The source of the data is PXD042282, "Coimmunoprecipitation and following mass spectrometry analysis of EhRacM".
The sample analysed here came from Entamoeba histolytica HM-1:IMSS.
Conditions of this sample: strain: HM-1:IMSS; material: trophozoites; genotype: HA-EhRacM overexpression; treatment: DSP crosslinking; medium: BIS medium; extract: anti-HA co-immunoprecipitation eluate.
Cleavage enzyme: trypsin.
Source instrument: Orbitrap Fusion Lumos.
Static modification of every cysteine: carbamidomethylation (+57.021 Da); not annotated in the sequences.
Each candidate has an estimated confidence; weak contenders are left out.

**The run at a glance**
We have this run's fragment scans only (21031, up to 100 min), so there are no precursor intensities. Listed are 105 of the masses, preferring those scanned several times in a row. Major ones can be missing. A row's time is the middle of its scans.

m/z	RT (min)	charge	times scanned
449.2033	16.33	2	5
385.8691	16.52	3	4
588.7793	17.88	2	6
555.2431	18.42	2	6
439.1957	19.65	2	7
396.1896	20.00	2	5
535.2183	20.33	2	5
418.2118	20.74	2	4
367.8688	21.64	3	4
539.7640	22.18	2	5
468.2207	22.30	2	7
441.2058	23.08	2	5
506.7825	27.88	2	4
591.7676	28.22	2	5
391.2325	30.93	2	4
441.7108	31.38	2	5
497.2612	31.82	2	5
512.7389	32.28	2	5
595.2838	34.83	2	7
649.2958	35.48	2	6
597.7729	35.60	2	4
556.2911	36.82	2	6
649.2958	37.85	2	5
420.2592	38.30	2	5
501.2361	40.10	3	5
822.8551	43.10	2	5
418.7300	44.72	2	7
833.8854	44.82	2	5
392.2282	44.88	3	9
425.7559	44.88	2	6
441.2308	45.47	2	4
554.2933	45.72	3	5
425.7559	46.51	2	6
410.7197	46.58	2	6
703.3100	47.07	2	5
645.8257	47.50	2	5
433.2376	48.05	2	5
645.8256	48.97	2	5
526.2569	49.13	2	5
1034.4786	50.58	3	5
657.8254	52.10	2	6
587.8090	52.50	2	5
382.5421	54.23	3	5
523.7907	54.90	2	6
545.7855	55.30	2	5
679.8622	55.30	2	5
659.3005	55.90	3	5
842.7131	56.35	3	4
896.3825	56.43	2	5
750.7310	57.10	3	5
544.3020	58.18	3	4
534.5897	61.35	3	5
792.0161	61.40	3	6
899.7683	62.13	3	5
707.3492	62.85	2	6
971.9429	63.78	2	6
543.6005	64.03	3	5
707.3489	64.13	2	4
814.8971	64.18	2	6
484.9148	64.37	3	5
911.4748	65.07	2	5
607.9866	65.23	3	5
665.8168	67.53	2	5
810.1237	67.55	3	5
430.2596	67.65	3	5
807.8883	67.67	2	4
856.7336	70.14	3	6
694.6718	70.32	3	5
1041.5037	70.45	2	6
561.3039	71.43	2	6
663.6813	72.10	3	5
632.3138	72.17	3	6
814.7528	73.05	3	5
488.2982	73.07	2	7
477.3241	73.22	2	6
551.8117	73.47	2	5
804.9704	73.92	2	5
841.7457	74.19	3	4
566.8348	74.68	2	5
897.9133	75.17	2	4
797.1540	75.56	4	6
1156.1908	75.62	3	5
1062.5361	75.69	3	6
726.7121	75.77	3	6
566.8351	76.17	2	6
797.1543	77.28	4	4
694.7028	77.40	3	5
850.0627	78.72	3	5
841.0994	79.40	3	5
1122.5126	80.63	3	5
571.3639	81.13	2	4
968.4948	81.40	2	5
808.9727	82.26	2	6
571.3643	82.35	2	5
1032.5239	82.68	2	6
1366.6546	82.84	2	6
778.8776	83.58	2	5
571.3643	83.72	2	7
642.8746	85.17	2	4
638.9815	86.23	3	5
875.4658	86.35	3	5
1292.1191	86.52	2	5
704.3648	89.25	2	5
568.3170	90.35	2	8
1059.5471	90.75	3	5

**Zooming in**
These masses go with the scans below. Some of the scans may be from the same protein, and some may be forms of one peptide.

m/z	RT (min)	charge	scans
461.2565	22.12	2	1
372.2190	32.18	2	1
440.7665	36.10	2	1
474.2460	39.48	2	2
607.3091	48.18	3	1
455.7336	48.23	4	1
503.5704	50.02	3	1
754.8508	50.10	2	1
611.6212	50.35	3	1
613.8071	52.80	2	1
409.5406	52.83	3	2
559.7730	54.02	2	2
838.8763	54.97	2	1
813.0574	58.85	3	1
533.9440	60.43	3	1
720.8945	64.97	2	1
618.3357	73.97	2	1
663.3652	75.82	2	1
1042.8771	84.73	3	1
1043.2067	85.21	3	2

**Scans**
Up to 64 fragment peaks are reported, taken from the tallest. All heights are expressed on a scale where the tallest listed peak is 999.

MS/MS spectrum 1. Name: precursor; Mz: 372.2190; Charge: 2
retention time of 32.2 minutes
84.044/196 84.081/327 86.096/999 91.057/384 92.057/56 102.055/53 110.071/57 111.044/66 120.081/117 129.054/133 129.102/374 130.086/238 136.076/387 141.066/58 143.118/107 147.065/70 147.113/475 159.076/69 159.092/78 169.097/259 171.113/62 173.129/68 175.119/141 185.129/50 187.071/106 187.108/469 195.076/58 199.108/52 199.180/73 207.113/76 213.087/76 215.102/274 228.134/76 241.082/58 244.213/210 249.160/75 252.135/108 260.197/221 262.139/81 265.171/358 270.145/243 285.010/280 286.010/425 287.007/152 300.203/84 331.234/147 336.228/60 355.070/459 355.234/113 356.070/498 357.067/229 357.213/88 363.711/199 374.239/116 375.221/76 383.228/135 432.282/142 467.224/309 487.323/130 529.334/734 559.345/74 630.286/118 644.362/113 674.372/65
Plausible peptides: {"VDPTALK": "very high"}
From: Aspartate--ammonia ligase, putative (EHI_148470, C4LT17)
Identified fragments:
84.08: K-NH3 immonium
86.10: L/I immonium
129.10: y1-H2O
130.09: y1-NH3
147.11: y1
187.11: a2
215.10: b2
252.14: int(PTA-H2O)
260.20: y2
265.17: y5(2+)
270.15: int(PTA)
331.23: y3
383.23: int(PTAL)
432.28: y4
529.33: y5
644.36: y6

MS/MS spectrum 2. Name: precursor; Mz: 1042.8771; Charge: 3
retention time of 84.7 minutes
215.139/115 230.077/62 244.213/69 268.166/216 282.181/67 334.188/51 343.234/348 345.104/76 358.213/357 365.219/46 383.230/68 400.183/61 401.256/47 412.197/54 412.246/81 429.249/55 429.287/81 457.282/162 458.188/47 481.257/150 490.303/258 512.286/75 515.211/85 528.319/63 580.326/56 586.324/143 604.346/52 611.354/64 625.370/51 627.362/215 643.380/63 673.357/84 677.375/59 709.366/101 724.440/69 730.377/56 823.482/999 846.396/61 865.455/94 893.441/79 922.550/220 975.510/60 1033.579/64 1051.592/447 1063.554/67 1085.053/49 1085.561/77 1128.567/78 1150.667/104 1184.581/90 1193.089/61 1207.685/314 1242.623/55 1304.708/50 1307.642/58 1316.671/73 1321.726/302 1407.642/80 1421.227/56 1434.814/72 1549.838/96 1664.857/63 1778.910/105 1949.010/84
Plausible peptides: {"ITAPLFVESGYGLNDDLNGVEVPVHFPVK": "very high"}
From: Aspartate--ammonia ligase, putative (EHI_148470, C4LT17)
Identified fragments:
215.14: b2
230.08: int(ND)
268.17: b3-H2O
282.18: int(APL)
334.19: int(PVH)
343.23: y3
345.10: int(NDD)
358.21: int(PLF)
365.22: b4-H2O
383.23: b4
400.18: int(GLND)
412.25: y7(2+)
429.25: int(APLF)
457.28: int(PLFV)
458.19: int(LNDD)
481.26: int(PVHF)
490.30: y4
586.32: int(PLFVE)
604.35: y11(2+)
625.37: b6-H2O
627.36: y5
643.38: b6
673.36: int(PLFVES)
677.38: int(PVHFPV)
724.44: b7-H2O
823.48: y7
922.55: y8
1033.58: y9-H2O
1051.59: y9
1085.05: y20(2+)
1085.56: y20(2+) 13C
1128.57: y21(2+)
1150.67: y10
1184.58: y22-NH3(2+)
1193.09: y22(2+)
1207.69: y11
1242.62: y23(2+)
1304.71: y12-NH3
1307.64: y24-NH3(2+)
1321.73: y12
1421.23: y26(2+)
1434.81: y13
1549.84: y14
1664.86: y15
1778.91: y16
1949.01: y18

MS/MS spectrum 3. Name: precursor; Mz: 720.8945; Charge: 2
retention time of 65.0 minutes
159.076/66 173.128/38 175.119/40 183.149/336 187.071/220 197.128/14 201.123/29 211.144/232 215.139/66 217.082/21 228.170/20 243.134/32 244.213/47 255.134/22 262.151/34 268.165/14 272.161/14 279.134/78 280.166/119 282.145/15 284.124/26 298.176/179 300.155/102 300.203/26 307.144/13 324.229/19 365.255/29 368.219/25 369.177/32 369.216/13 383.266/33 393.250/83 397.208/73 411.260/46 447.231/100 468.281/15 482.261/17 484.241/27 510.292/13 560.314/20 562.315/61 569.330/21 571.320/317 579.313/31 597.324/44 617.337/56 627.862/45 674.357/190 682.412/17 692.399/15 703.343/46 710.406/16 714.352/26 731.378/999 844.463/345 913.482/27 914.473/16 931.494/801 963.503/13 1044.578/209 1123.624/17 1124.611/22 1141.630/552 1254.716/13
Plausible peptides: {"GELPLSIGGGIGQSR": "very high"}
From: Aspartate--ammonia ligase, putative (EHI_148470, C4LT17)
Identified fragments:
159.08: a2
173.13: int(LS-CO)
175.12: y1
183.15: int(LP-CO)
187.07: b2
201.12: int(LS)
211.14: int(LP)
215.14: int(EL-CO)
243.13: int(EL)
262.15: y2
272.16: a3
280.17: int(PLS-H2O)
282.15: b3-H2O
298.18: int(PLS)
300.16: b3
324.23: int(LPL)
369.22: a4
397.21: b4
411.26: int(LPLS)
447.23: y4
468.28: int(PLSIG)
510.29: b5
560.31: y5
562.32: y12-H2O(2+)
569.33: a6
571.32: y12(2+)
579.31: b6-H2O
597.32: b6
617.34: y6
627.86: y13(2+)
674.36: y7
682.41: a7
692.40: b7-H2O
710.41: b7
714.35: y8-NH3
731.38: y8
844.46: y9
913.48: y10-H2O
914.47: y10-NH3
931.49: y10
1044.58: y11
1123.62: y12-H2O
1124.61: y12-NH3
1141.63: y12
1254.72: y13

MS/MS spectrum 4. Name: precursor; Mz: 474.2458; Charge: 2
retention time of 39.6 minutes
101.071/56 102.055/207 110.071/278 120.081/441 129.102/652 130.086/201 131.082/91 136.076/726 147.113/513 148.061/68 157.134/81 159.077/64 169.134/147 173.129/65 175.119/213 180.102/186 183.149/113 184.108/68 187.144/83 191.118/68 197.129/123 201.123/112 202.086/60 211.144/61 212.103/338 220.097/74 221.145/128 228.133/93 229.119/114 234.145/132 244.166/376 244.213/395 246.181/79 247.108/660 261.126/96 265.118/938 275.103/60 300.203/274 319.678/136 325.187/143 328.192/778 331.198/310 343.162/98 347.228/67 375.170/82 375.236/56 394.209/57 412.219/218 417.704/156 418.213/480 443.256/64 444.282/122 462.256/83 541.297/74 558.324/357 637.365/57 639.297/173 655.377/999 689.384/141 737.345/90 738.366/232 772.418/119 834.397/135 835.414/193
Plausible peptides: {"EYPNLSPK": "very high"}
From: Aspartate--ammonia ligase, putative (EHI_148470, C4LT17)
Identified fragments:
102.06: a1
129.10: y1-H2O
130.09: y1-NH3
136.08: Y immonium
147.11: y1
173.13: int(LS-CO)
184.11: int(PN-CO)
201.12: int(LS)
212.10: int(PN)
228.13: int(NL)
244.17: y2
265.12: a2
275.10: b2-H2O
319.68: y6-NH3(2+)
325.19: int(PNL)
328.19: y6(2+)
331.20: y3
412.22: int(PNLS)
444.28: y4
541.30: y5-NH3
558.32: y5
637.37: y6-H2O
655.38: y6

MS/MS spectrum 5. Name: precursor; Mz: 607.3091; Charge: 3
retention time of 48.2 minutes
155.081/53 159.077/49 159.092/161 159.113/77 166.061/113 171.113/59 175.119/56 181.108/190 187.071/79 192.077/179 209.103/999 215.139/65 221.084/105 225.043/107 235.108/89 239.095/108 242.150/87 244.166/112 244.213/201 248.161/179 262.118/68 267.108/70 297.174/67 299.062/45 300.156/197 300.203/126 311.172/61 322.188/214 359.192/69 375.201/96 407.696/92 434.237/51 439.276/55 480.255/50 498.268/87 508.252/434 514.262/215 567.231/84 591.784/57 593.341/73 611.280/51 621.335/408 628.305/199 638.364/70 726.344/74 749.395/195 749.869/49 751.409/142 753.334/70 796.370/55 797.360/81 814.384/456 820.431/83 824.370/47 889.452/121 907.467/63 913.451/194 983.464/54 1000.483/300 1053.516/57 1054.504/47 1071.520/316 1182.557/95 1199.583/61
Plausible peptides: {"AHIGEIQASVWNHETK": "very high"}
From: Aspartate--ammonia ligase, putative (EHI_148470, C4LT17)
Identified fragments:
159.08: int(AS)
159.09: W immonium
171.11: int(IG)
181.11: a2
187.07: int(GE)
209.10: b2
242.15: int(IQ)
248.16: y2
267.11: int(HE)
300.16: int(IGE)
311.17: b6(2+)
322.19: b3
359.19: y3-H2O
375.20: b7(2+)
407.70: y6(2+)
480.26: a5
508.25: b5
514.26: y4
567.23: int(WNHE)
591.78: y10-NH3(2+)
593.34: a6
611.28: y5-NH3
621.34: b6
628.31: y5
749.40: b7
749.87: y13(2+)
796.37: y6-H2O
797.36: y6-NH3
814.38: y6
820.43: b8
889.45: b9-H2O
907.47: b9
913.45: y7
983.46: y8-NH3
1000.48: y8
1053.52: y9-H2O
1054.50: y9-NH3
1071.52: y9
1182.56: y10-NH3
1199.58: y10

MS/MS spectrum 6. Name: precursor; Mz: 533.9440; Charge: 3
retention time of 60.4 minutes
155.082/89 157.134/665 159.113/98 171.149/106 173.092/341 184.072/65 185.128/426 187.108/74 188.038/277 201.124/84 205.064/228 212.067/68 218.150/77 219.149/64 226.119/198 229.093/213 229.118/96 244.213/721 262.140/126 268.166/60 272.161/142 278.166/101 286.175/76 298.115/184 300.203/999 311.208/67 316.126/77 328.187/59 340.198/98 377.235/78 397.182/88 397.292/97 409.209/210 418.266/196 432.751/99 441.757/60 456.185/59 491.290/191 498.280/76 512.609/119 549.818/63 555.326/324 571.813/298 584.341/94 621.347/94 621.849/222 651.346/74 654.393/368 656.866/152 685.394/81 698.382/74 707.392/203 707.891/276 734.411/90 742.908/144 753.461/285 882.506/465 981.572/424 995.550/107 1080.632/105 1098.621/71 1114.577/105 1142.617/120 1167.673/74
Plausible peptides: {"GM[Oxidation]NNSVVEVVHSLAK": "very high"}
From: Aspartate--ammonia ligase, putative (EHI_148470, C4LT17)
Identified fragments:
201.12: y2-NH3
205.06: b2
218.15: y2
268.17: int(SVV-H2O)
272.16: int(SLA)
278.17: y5(2+)
286.18: int(SVV)
298.12: int(NNS-H2O)
316.13: int(NNS)
328.19: int(VVE)
377.24: y7(2+)
418.27: y4
432.75: y8-H2O(2+)
441.76: y8(2+)
456.19: b5-CH4SO
491.29: y9(2+)
512.61: prec-CH4SO(3+)
555.33: y5
584.34: y11(2+)
654.39: y6
698.38: y13(2+)
753.46: y7
882.51: y8
981.57: y9
1080.63: y10
1167.67: y11

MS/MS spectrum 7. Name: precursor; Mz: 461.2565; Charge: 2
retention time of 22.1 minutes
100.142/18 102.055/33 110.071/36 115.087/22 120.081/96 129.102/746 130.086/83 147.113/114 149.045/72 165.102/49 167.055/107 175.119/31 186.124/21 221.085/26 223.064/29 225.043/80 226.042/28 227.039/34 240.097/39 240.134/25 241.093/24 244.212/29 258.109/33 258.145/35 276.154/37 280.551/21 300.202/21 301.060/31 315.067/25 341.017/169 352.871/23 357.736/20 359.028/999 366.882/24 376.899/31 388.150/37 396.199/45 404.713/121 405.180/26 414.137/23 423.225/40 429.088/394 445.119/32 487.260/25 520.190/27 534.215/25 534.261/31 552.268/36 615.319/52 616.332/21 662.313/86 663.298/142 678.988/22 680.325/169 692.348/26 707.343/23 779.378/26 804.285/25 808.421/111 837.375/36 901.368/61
Plausible peptides: {"IKQEFEK": "very high"}
From: Aspartate--ammonia ligase, putative (EHI_148470, C4LT17)
Identified fragments:
102.06: E immonium
120.08: F immonium
129.10: y1-H2O
130.09: y1-NH3
147.11: y1
258.15: y2-H2O
276.15: y2
396.20: y6-NH3(2+)
404.71: y6(2+)
405.18: int(QEF)
423.23: y3
534.26: y4-H2O
552.27: y4
662.31: y5-H2O
663.30: y5-NH3
680.33: y5
808.42: y6

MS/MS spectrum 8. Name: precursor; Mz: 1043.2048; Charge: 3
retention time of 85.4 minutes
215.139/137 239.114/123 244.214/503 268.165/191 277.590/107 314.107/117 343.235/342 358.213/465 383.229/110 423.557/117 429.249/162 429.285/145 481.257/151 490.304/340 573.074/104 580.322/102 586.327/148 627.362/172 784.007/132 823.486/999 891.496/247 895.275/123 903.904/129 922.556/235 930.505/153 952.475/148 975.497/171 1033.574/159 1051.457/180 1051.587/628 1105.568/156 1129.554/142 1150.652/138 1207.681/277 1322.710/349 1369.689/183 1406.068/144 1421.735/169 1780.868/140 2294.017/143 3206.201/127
Against scan 2, the neutral mass is about 0.98 Da heavier. Recurring here: scan 2's y3, y4, y5, y7, y8, y9, y10 and y11. Shifted by that mass, divided by the ion's charge: that scan's y12 to 1322.71, y26(2+) to 1421.74.
Plausible peptides: {"ITAPLFVESGYGLNDDLN[Deamidated]GVEVPVHFPVK": "high"}
From: Aspartate--ammonia ligase, putative (EHI_148470, C4LT17)
Identified fragments:
215.14: b2
268.17: b3-H2O
343.24: y3
358.21: int(PLF)
383.23: b4
429.25: int(APLF)
481.26: int(PVHF)
490.30: y4
586.33: int(PLFVE)
627.36: y5
823.49: y7
922.56: y8
975.50: y18(2+)
1033.57: y9-H2O
1051.59: y9
1150.65: y10
1207.68: y11
1322.71: y12
1421.74: y26(2+)

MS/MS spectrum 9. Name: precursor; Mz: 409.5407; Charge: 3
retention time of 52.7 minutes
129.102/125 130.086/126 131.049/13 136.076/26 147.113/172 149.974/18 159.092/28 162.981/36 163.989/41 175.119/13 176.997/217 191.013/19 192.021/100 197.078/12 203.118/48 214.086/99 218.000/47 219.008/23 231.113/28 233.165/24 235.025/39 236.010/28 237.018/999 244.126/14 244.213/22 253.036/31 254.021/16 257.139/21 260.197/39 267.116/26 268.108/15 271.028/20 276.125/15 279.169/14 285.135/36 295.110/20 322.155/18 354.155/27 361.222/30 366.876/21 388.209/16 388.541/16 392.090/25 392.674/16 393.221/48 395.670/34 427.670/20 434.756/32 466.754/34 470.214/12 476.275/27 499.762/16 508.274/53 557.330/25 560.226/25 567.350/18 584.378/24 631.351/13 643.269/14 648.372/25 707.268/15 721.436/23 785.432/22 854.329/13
Plausible peptides: {"FM[Oxidation]FHQM[Oxidation]LLK": "very high"}
From: Aspartate--ammonia ligase, putative (EHI_148470, C4LT17)
Identified fragments:
129.10: y1-H2O
130.09: y1-NH3
147.11: y1
231.11: b2-CH4SO
260.20: y2
267.12: a2
295.11: b2
354.16: b5(2+)
361.22: y6-CH4SO(2+)
388.21: prec-CH4SO(3+)
388.54: prec-CH4SO(3+) 13C
393.22: y6(2+)
427.67: b6(2+)
434.76: y7-CH4SO(2+)
466.75: y7(2+)
584.38: y5-CH4SO
631.35: y5-NH3
648.37: y5
721.44: y6-CH4SO
785.43: y6
854.33: b6

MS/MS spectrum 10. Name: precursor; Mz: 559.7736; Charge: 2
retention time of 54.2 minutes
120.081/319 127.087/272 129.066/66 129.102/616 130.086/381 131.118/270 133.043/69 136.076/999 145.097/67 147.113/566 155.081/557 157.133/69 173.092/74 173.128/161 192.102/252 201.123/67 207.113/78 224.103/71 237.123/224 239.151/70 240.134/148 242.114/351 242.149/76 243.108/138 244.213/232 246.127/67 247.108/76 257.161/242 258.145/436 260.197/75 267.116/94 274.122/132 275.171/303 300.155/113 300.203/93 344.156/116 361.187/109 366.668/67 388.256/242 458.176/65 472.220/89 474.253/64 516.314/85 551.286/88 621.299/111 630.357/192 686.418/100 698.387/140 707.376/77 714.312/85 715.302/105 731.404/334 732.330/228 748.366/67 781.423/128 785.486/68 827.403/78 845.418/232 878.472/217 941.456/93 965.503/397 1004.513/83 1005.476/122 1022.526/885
Plausible peptides: {"LCM[Oxidation]FYLQK": "very high"}
From: Aspartate--ammonia ligase, putative (EHI_148470, C4LT17)
Identified fragments:
120.08: F immonium
129.10: y1-H2O
130.09: y1-NH3
133.04: C(cam) immonium
136.08: Y immonium
147.11: y1
246.13: a2
257.16: y2-H2O
258.15: y2-NH3
274.12: b2
275.17: y2
388.26: y3
458.18: int(M[Oxidation]FY)
698.39: y5
781.42: y6-CH4SO
845.42: y6
941.46: y7-CH4SO

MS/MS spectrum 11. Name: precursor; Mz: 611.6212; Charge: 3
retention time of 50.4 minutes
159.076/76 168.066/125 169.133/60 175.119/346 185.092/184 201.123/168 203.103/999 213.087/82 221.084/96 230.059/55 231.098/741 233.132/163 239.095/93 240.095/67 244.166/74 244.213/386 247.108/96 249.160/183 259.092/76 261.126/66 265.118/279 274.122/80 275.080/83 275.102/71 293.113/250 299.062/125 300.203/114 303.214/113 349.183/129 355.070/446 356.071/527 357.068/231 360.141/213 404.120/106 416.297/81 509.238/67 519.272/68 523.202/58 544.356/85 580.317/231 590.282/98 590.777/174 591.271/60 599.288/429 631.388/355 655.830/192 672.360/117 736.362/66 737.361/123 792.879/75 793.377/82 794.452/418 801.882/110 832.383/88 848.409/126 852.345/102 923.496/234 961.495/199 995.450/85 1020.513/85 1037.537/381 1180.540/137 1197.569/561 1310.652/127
Plausible peptides: {"TEEYICNEYSQLKR": "very high"}
From: Aspartate--ammonia ligase, putative (EHI_148470, C4LT17)
Identified fragments:
175.12: y1
203.10: a2
213.09: b2-H2O
231.10: b2
259.09: int(EE)
265.12: int(EY-CO)
274.12: int(IC)
275.08: int(CN)
275.10: int(EY-H2O)
293.11: int(EY)
303.21: y2
360.14: b3
404.12: int(CNE)
416.30: y3
519.27: y8(2+)
523.20: b4
544.36: y4
590.28: y9-H2O(2+)
590.78: y9-NH3(2+)
599.29: y9(2+)
631.39: y5
655.83: y10(2+)
737.36: y11(2+)
792.88: y12-H2O(2+)
793.38: y12-H2O(2+) 13C
794.45: y6
801.88: y12(2+)
923.50: y7
1020.51: y8-NH3
1037.54: y8
1180.54: y9-NH3
1197.57: y9
1310.65: y10

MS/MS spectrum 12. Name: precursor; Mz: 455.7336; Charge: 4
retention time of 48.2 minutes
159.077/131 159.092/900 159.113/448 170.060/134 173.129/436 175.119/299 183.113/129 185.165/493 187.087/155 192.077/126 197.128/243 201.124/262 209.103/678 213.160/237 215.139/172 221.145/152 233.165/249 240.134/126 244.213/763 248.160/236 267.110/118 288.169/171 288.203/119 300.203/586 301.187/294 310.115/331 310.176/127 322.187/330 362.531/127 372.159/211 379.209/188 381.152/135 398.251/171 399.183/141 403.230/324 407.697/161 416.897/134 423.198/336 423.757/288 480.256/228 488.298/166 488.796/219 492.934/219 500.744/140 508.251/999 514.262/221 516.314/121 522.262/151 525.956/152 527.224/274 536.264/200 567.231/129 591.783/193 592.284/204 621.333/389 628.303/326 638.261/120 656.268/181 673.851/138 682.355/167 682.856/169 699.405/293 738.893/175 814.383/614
The same neutral mass as scan 5, in a different charge state and at about the same time. Shared peaks include that scan's b3, b5, b6, y2, y4, y5, y6 and y6(2+).
Plausible peptides: {"AHIGEIQASVWNHETK": "very high"}
From: Aspartate--ammonia ligase, putative (EHI_148470, C4LT17)
Identified fragments:
159.09: W immonium
209.10: b2
248.16: y2
322.19: b3
379.21: b4
381.15: int(NHE)
399.18: y6-NH3(2+)
407.70: y6(2+)
480.26: a5
500.74: y8(2+)
508.25: b5
514.26: y4
536.26: y9(2+)
567.23: int(WNHE)
591.78: y10-NH3(2+)
592.28: y10-NH3(2+) 13C
621.33: b6
628.30: y5
814.38: y6

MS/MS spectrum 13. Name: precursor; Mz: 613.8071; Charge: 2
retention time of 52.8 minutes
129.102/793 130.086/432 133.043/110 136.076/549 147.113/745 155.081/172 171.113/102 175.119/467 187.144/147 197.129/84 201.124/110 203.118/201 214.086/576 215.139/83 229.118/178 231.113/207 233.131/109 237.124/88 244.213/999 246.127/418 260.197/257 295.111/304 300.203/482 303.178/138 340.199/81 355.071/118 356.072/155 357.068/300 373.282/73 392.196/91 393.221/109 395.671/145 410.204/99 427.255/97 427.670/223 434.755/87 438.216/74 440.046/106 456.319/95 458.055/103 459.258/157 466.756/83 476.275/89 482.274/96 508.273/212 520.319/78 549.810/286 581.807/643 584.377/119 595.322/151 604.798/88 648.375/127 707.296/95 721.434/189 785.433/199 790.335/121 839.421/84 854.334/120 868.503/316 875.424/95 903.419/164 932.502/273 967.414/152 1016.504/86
Same neutral mass as scan 9, in a different charge state and at about the same time. Recurring here: that scan's b6, b6(2+), y1, y2, y5, y6, y6(2+) and y7(2+).
Plausible peptides: {"FM[Oxidation]FHQM[Oxidation]LLK": "very high"}
From: Aspartate--ammonia ligase, putative (EHI_148470, C4LT17)
Identified fragments:
129.10: y1-H2O
130.09: y1-NH3
147.11: y1
231.11: b2-CH4SO
260.20: y2
295.11: b2
373.28: y3
393.22: y6(2+)
427.67: b6(2+)
434.76: y7-CH4SO(2+)
456.32: y4-CH4SO
466.76: y7(2+)
520.32: y4
581.81: prec-CH4SO(2+)
584.38: y5-CH4SO
604.80: prec-H2O(2+)
648.38: y5
707.30: b5
721.43: y6-CH4SO
785.43: y6
790.34: b6-CH4SO
854.33: b6
868.50: y7-CH4SO
903.42: b7-CH4SO
932.50: y7
967.41: b7
1016.50: b8-CH4SO

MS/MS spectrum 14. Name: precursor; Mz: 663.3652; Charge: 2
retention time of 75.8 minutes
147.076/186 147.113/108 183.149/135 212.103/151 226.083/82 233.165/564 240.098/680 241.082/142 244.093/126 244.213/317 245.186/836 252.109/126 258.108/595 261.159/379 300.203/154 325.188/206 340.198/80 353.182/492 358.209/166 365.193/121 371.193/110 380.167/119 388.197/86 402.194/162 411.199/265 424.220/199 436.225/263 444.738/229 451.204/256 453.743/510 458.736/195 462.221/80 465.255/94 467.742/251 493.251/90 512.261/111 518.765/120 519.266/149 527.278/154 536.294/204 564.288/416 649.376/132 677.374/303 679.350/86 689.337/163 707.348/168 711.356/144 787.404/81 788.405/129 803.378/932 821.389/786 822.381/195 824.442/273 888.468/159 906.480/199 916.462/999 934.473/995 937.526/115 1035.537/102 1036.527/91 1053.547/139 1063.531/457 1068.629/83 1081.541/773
Plausible peptides: {"EQLAQHNIFLL": "very high"}
From: Aspartate--ammonia ligase, putative (EHI_148470, C4LT17)
Identified fragments:
233.17: int(IF-CO)
240.10: b2-H2O
241.08: b2-NH3
245.19: y2
252.11: int(HN)
258.11: b2
261.16: int(IF)
353.18: b3-H2O
365.19: int(HNI)
371.19: b3
380.17: int(QHN)
402.19: b7-H2O(2+)
411.20: b7(2+)
424.22: b4-H2O
451.20: int(AQHN)
458.74: b8-H2O(2+)
467.74: b8(2+)
493.25: int(QHNI)
512.26: int(HNIF)
679.35: a6
689.34: b6-H2O
707.35: b6
803.38: b7-H2O
821.39: b7
906.48: a8
916.46: b8-H2O
934.47: b8
1053.55: a9
1063.53: b9-H2O
1068.63: y9
1081.54: b9

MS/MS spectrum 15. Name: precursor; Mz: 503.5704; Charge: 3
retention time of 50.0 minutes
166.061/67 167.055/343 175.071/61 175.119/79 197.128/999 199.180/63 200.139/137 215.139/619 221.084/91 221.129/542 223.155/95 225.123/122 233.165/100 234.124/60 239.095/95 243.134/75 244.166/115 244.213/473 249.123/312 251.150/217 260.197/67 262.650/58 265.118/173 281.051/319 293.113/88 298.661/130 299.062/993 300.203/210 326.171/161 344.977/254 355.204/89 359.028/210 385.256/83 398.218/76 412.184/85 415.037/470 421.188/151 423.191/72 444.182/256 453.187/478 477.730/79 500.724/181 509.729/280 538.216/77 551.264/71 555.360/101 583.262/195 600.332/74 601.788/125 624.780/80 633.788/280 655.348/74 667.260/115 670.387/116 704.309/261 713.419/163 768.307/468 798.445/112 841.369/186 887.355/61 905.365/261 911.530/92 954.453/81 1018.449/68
Plausible peptides: {"EITFLHTEDM[Oxidation]EK": "very high"}
From: Aspartate--ammonia ligase, putative (EHI_148470, C4LT17)
Identified fragments:
215.14: a2
225.12: b2-H2O
243.13: b2
326.17: b3-H2O
398.22: int(FLH)
421.19: y7-CH4SO(2+)
423.19: y3
444.18: y7-H2O(2+)
453.19: y7(2+)
477.73: y8-CH4SO(2+)
500.72: y8-H2O(2+)
509.73: y8(2+)
538.22: y4
551.26: y9-CH4SO(2+)
583.26: y9(2+)
601.79: y10-CH4SO(2+)
624.78: y10-H2O(2+)
633.79: y10(2+)
667.26: y5
704.31: y6-CH4SO
768.31: y6
841.37: y7-CH4SO
887.36: y7-H2O
905.37: y7
954.45: y8-CH4SO
1018.45: y8

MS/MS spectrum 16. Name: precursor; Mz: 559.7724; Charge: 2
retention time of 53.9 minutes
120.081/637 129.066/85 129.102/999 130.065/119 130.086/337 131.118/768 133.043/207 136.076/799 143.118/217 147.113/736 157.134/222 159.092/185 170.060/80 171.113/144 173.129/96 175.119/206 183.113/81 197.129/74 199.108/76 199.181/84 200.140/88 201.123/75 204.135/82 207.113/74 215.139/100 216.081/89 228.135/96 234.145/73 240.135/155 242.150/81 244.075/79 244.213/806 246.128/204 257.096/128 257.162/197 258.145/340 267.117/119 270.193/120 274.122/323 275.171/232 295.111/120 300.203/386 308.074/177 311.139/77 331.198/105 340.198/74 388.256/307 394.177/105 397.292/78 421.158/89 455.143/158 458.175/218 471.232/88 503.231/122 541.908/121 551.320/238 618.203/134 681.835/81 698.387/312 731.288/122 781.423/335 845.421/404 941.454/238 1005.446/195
The same precursor as scan 10 and at about the same time. Recurring here: scan 10's b2, y1, y2, y3, y5 and y6.
Plausible peptides: {"LCM[Oxidation]FYLQK": "very high"}
From: Aspartate--ammonia ligase, putative (EHI_148470, C4LT17)
Identified fragments:
120.08: F immonium
129.10: y1-H2O
130.09: y1-NH3
133.04: C(cam) immonium
136.08: Y immonium
147.11: y1
246.13: a2
257.16: y2-H2O
258.15: y2-NH3
274.12: b2
275.17: y2
388.26: y3
421.16: b3
455.14: int(CM[Oxidation]F)
458.18: int(M[Oxidation]FY)
471.23: y7-CH4SO(2+)
503.23: y7(2+)
551.32: y4
618.20: int(CM[Oxidation]FY)
698.39: y5
731.29: b5
781.42: y6-CH4SO
845.42: y6
941.45: y7-CH4SO
1005.45: y7

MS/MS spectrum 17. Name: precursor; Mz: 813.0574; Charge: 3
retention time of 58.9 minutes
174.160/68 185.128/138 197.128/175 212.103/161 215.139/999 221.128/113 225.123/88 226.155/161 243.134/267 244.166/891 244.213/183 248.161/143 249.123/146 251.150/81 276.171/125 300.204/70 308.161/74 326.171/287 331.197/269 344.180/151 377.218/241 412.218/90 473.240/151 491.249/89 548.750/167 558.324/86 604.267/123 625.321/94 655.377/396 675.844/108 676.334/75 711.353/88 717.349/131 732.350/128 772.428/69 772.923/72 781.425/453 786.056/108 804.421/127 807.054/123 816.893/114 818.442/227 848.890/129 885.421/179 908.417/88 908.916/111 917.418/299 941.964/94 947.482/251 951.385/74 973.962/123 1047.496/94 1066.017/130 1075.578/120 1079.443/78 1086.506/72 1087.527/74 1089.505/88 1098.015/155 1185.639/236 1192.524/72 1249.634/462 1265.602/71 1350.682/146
Against scan 15, the neutral mass is about 928.46 Da heavier. Shared peaks include that scan's b2. Moved by the same mass, divided by the ion's charge: scan 15's y7(2+) to 917.42 (y15(2+) here), y8(2+) to 973.96 (y16(2+) here), y9(2+) to 1047.50 (y17(2+) here), y10(2+) to 1098.02 (y18(2+) here).
Plausible peptides: {"EITFLHTEDM[Oxidation]EKEYPNLSPK": "very high"}
From: Aspartate--ammonia ligase, putative (EHI_148470, C4LT17)
Identified fragments:
212.10: int(PN)
215.14: a2
221.13: int(TF-CO)
225.12: b2-H2O
226.16: y2-H2O
243.13: b2
244.17: y2
249.12: int(TF)
251.15: int(LH)
326.17: b3-H2O
331.20: y3
344.18: b3
412.22: int(PNLS)
473.24: b4-H2O
491.25: b4
558.32: y5
655.38: y6
676.33: y11(2+)
732.35: y18(3+)
807.05: prec-H2O(3+)
816.89: y14-CH4SO(2+)
818.44: y7
848.89: y14(2+)
885.42: y15-CH4SO(2+)
908.42: y15-H2O(2+)
908.92: y15-H2O(2+) 13C
917.42: y15(2+)
941.96: y16-CH4SO(2+)
947.48: y8
973.96: y16(2+)
1047.50: y17(2+)
1066.02: y18-CH4SO(2+)
1075.58: y9
1086.51: b9
1089.51: y18-NH3(2+)
1098.02: y18(2+)
Probable co-eluting peptide: KFTPEEISSM[Oxidation]VLTK [z=2] - y2 248.16, b2 276.17, b3 377.22, y11 1249.63, b11 1265.60, y12 1350.68

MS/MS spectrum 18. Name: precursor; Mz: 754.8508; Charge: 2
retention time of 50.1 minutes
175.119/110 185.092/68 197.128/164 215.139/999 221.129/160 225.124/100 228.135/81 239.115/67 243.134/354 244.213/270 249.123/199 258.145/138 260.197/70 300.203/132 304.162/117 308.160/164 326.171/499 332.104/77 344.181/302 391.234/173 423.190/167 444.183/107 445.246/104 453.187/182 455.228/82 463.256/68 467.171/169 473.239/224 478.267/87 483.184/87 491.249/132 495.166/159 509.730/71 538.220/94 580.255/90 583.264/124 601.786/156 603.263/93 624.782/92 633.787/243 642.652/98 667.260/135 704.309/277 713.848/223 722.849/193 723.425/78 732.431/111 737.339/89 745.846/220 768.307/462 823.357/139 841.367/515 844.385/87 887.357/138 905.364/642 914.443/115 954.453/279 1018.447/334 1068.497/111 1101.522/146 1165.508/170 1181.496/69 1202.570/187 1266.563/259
The same neutral mass as scan 15, in a different charge state and at about the same time. The peaks in common include scan 15's y5, y6, y7, y7(2+), y8, y8(2+), y9(2+) and y10(2+).
Plausible peptides: {"EITFLHTEDM[Oxidation]EK": "very high"}
From: Aspartate--ammonia ligase, putative (EHI_148470, C4LT17)
Identified fragments:
215.14: a2
221.13: int(TF-CO)
225.12: b2-H2O
239.12: int(HT)
243.13: b2
249.12: int(TF)
258.15: y2-H2O
326.17: b3-H2O
344.18: b3
423.19: y3
444.18: y7-H2O(2+)
453.19: y7(2+)
463.26: a4
473.24: b4-H2O
483.18: int(HTED)
491.25: b4
509.73: y8(2+)
538.22: y4
583.26: y9(2+)
601.79: y10-CH4SO(2+)
603.26: y5-CH4SO
624.78: y10-H2O(2+)
633.79: y10(2+)
667.26: y5
704.31: y6-CH4SO
722.85: prec-CH4SO(2+)
745.85: prec-H2O(2+)
768.31: y6
841.37: y7-CH4SO
887.36: y7-H2O
905.36: y7
954.45: y8-CH4SO
1018.45: y8
1068.50: b9-H2O
1101.52: y9-CH4SO
1165.51: y9
1202.57: y10-CH4SO
1266.56: y10

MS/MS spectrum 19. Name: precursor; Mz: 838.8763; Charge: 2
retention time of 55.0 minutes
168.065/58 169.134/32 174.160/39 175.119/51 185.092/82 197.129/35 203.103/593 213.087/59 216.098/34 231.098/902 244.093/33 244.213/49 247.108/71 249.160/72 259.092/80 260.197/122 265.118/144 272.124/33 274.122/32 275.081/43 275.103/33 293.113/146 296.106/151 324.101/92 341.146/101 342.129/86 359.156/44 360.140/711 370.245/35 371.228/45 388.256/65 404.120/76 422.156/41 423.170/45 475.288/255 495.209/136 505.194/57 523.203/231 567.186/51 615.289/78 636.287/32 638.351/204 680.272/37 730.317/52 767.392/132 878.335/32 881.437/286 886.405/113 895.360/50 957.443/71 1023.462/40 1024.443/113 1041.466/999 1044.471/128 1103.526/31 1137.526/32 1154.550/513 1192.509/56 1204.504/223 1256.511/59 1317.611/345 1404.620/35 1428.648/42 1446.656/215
Relative to scan 11, this peptide measures about 156.10 Da lighter. Recurring here: that scan's b2, b3 and b4. Moved by the same mass: that scan's y3 to 260.20 (y2 here), y4 to 388.26 (y3 here), y5 to 475.29 (y4 here), y6 to 638.35 (y5 here), y7 to 767.39 (y6 here).
Plausible peptides: {"TEEYICNEYSQLK": "very high"}
From: Aspartate--ammonia ligase, putative (EHI_148470, C4LT17)
Identified fragments:
203.10: a2
213.09: b2-H2O
216.10: int(SQ)
231.10: b2
244.09: int(NE)
259.09: int(EE)
260.20: y2
265.12: int(EY-CO)
274.12: int(IC)
275.08: int(CN)
275.10: int(EY-H2O)
293.11: int(EY)
342.13: b3-H2O
360.14: b3
370.25: y3-H2O
371.23: y3-NH3
388.26: y3
422.16: int(EEY)
475.29: y4
495.21: a4
505.19: b4-H2O
523.20: b4
567.19: int(CNEY)
636.29: b5
638.35: y5
767.39: y6
881.44: y7
1023.46: y8-H2O
1024.44: y8-NH3
1041.47: y8
1137.53: y9-NH3
1154.55: y9
1317.61: y10
1428.65: y11-H2O
1446.66: y11
Probable co-eluting peptide: GDVSICSAGVDYNYR [z=2] - y1 175.12, b3 272.12, b4 359.16, y4 615.29, y5 730.32, y7 886.41, y8 957.44, y9 1044.47, y10 1204.50, y12 1404.62

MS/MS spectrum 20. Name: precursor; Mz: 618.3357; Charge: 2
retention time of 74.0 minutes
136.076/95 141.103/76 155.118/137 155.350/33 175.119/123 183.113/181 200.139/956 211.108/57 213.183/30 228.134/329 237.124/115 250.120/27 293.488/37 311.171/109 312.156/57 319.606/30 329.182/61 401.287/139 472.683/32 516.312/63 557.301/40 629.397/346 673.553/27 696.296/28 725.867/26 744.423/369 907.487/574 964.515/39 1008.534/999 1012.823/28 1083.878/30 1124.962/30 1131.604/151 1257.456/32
Plausible peptides: {"NLTYDLDLLR": "very high"}
From: Aspartate--ammonia ligase, putative (EHI_148470, C4LT17)
Identified fragments:
136.08: Y immonium
175.12: y1
200.14: a2
211.11: b2-NH3
228.13: b2
311.17: b3-H2O
312.16: b3-NH3
329.18: b3
401.29: y3
516.31: y4
629.40: y5
744.42: y6
907.49: y7
1008.53: y8

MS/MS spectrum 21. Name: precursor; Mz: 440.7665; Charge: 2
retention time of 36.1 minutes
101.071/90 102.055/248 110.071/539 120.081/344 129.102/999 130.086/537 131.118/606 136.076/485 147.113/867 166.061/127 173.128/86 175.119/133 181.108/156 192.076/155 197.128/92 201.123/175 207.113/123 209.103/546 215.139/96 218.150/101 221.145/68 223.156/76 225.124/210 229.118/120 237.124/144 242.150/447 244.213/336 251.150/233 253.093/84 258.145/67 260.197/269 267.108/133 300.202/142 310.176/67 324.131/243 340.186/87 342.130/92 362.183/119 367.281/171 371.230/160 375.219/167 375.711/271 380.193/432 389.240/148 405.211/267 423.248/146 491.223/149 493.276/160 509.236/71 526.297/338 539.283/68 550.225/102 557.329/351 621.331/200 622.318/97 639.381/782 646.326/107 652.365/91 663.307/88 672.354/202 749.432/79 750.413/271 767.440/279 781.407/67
Plausible peptides: {"LQLHELK": "very high"}
From: Aspartate--ammonia ligase, putative (EHI_148470, C4LT17)
Identified fragments:
101.07: Q immonium
102.06: E immonium
110.07: H immonium
129.10: y1-H2O
130.09: y1-NH3
147.11: y1
225.12: b2-NH3
242.15: b2
260.20: y2
362.18: int(LHE-H2O)
371.23: y3-H2O
375.22: y6-H2O(2+)
375.71: y6-NH3(2+)
380.19: int(LHE)
389.24: y3
493.28: int(LHEL)
526.30: y4
621.33: b5
639.38: y5
749.43: y6-H2O
750.41: y6-NH3
767.44: y6

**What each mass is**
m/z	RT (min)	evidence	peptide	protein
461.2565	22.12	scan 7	IKQEFEK	Aspartate--ammonia ligase, putative (C4LT17)
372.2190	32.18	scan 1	VDPTALK	Aspartate--ammonia ligase, putative (C4LT17)
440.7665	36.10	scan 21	LQLHELK	Aspartate--ammonia ligase, putative (C4LT17)
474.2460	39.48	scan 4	EYPNLSPK	Aspartate--ammonia ligase, putative (C4LT17)
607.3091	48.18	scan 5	AHIGEIQASVWNHETK	Aspartate--ammonia ligase, putative (C4LT17)
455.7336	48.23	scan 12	AHIGEIQASVWNHETK	Aspartate--ammonia ligase, putative (C4LT17)
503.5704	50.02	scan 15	EITFLHTEDM[Oxidation]EK	Aspartate--ammonia ligase, putative (C4LT17)
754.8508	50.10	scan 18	EITFLHTEDM[Oxidation]EK	Aspartate--ammonia ligase, putative (C4LT17)
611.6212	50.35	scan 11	TEEYICNEYSQLKR	Aspartate--ammonia ligase, putative (C4LT17)
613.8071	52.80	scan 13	FM[Oxidation]FHQM[Oxidation]LLK	Aspartate--ammonia ligase, putative (C4LT17)
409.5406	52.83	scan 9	FM[Oxidation]FHQM[Oxidation]LLK	Aspartate--ammonia ligase, putative (C4LT17)
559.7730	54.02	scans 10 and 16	LCM[Oxidation]FYLQK	Aspartate--ammonia ligase, putative (C4LT17)
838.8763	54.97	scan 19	TEEYICNEYSQLK	Aspartate--ammonia ligase, putative (C4LT17)
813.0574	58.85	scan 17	EITFLHTEDM[Oxidation]EKEYPNLSPK	Aspartate--ammonia ligase, putative (C4LT17)
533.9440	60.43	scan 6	GM[Oxidation]NNSVVEVVHSLAK	Aspartate--ammonia ligase, putative (C4LT17)
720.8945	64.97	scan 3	GELPLSIGGGIGQSR	Aspartate--ammonia ligase, putative (C4LT17)
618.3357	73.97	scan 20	NLTYDLDLLR	Aspartate--ammonia ligase, putative (C4LT17)
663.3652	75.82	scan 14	EQLAQHNIFLL	Aspartate--ammonia ligase, putative (C4LT17)
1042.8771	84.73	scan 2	ITAPLFVESGYGLNDDLNGVEVPVHFPVK	Aspartate--ammonia ligase, putative (C4LT17)
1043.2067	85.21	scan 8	ITAPLFVESGYGLNDDLN[Deamidated]GVEVPVHFPVK	Aspartate--ammonia ligase, putative (C4LT17)

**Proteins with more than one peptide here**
- Scans 1, 2, 3, 4, 5, 6, 7, 8, 9, 10, 11, 12, 13, 14, 15, 16, 17, 18, 19, 20 and 21: 16 peptides of Aspartate--ammonia ligase, putative (EHI_148470, C4LT17). These scans cover residues 25-85, 89-95, 156-169, 174-193, 267-273 and 287-345 of its 345 residues.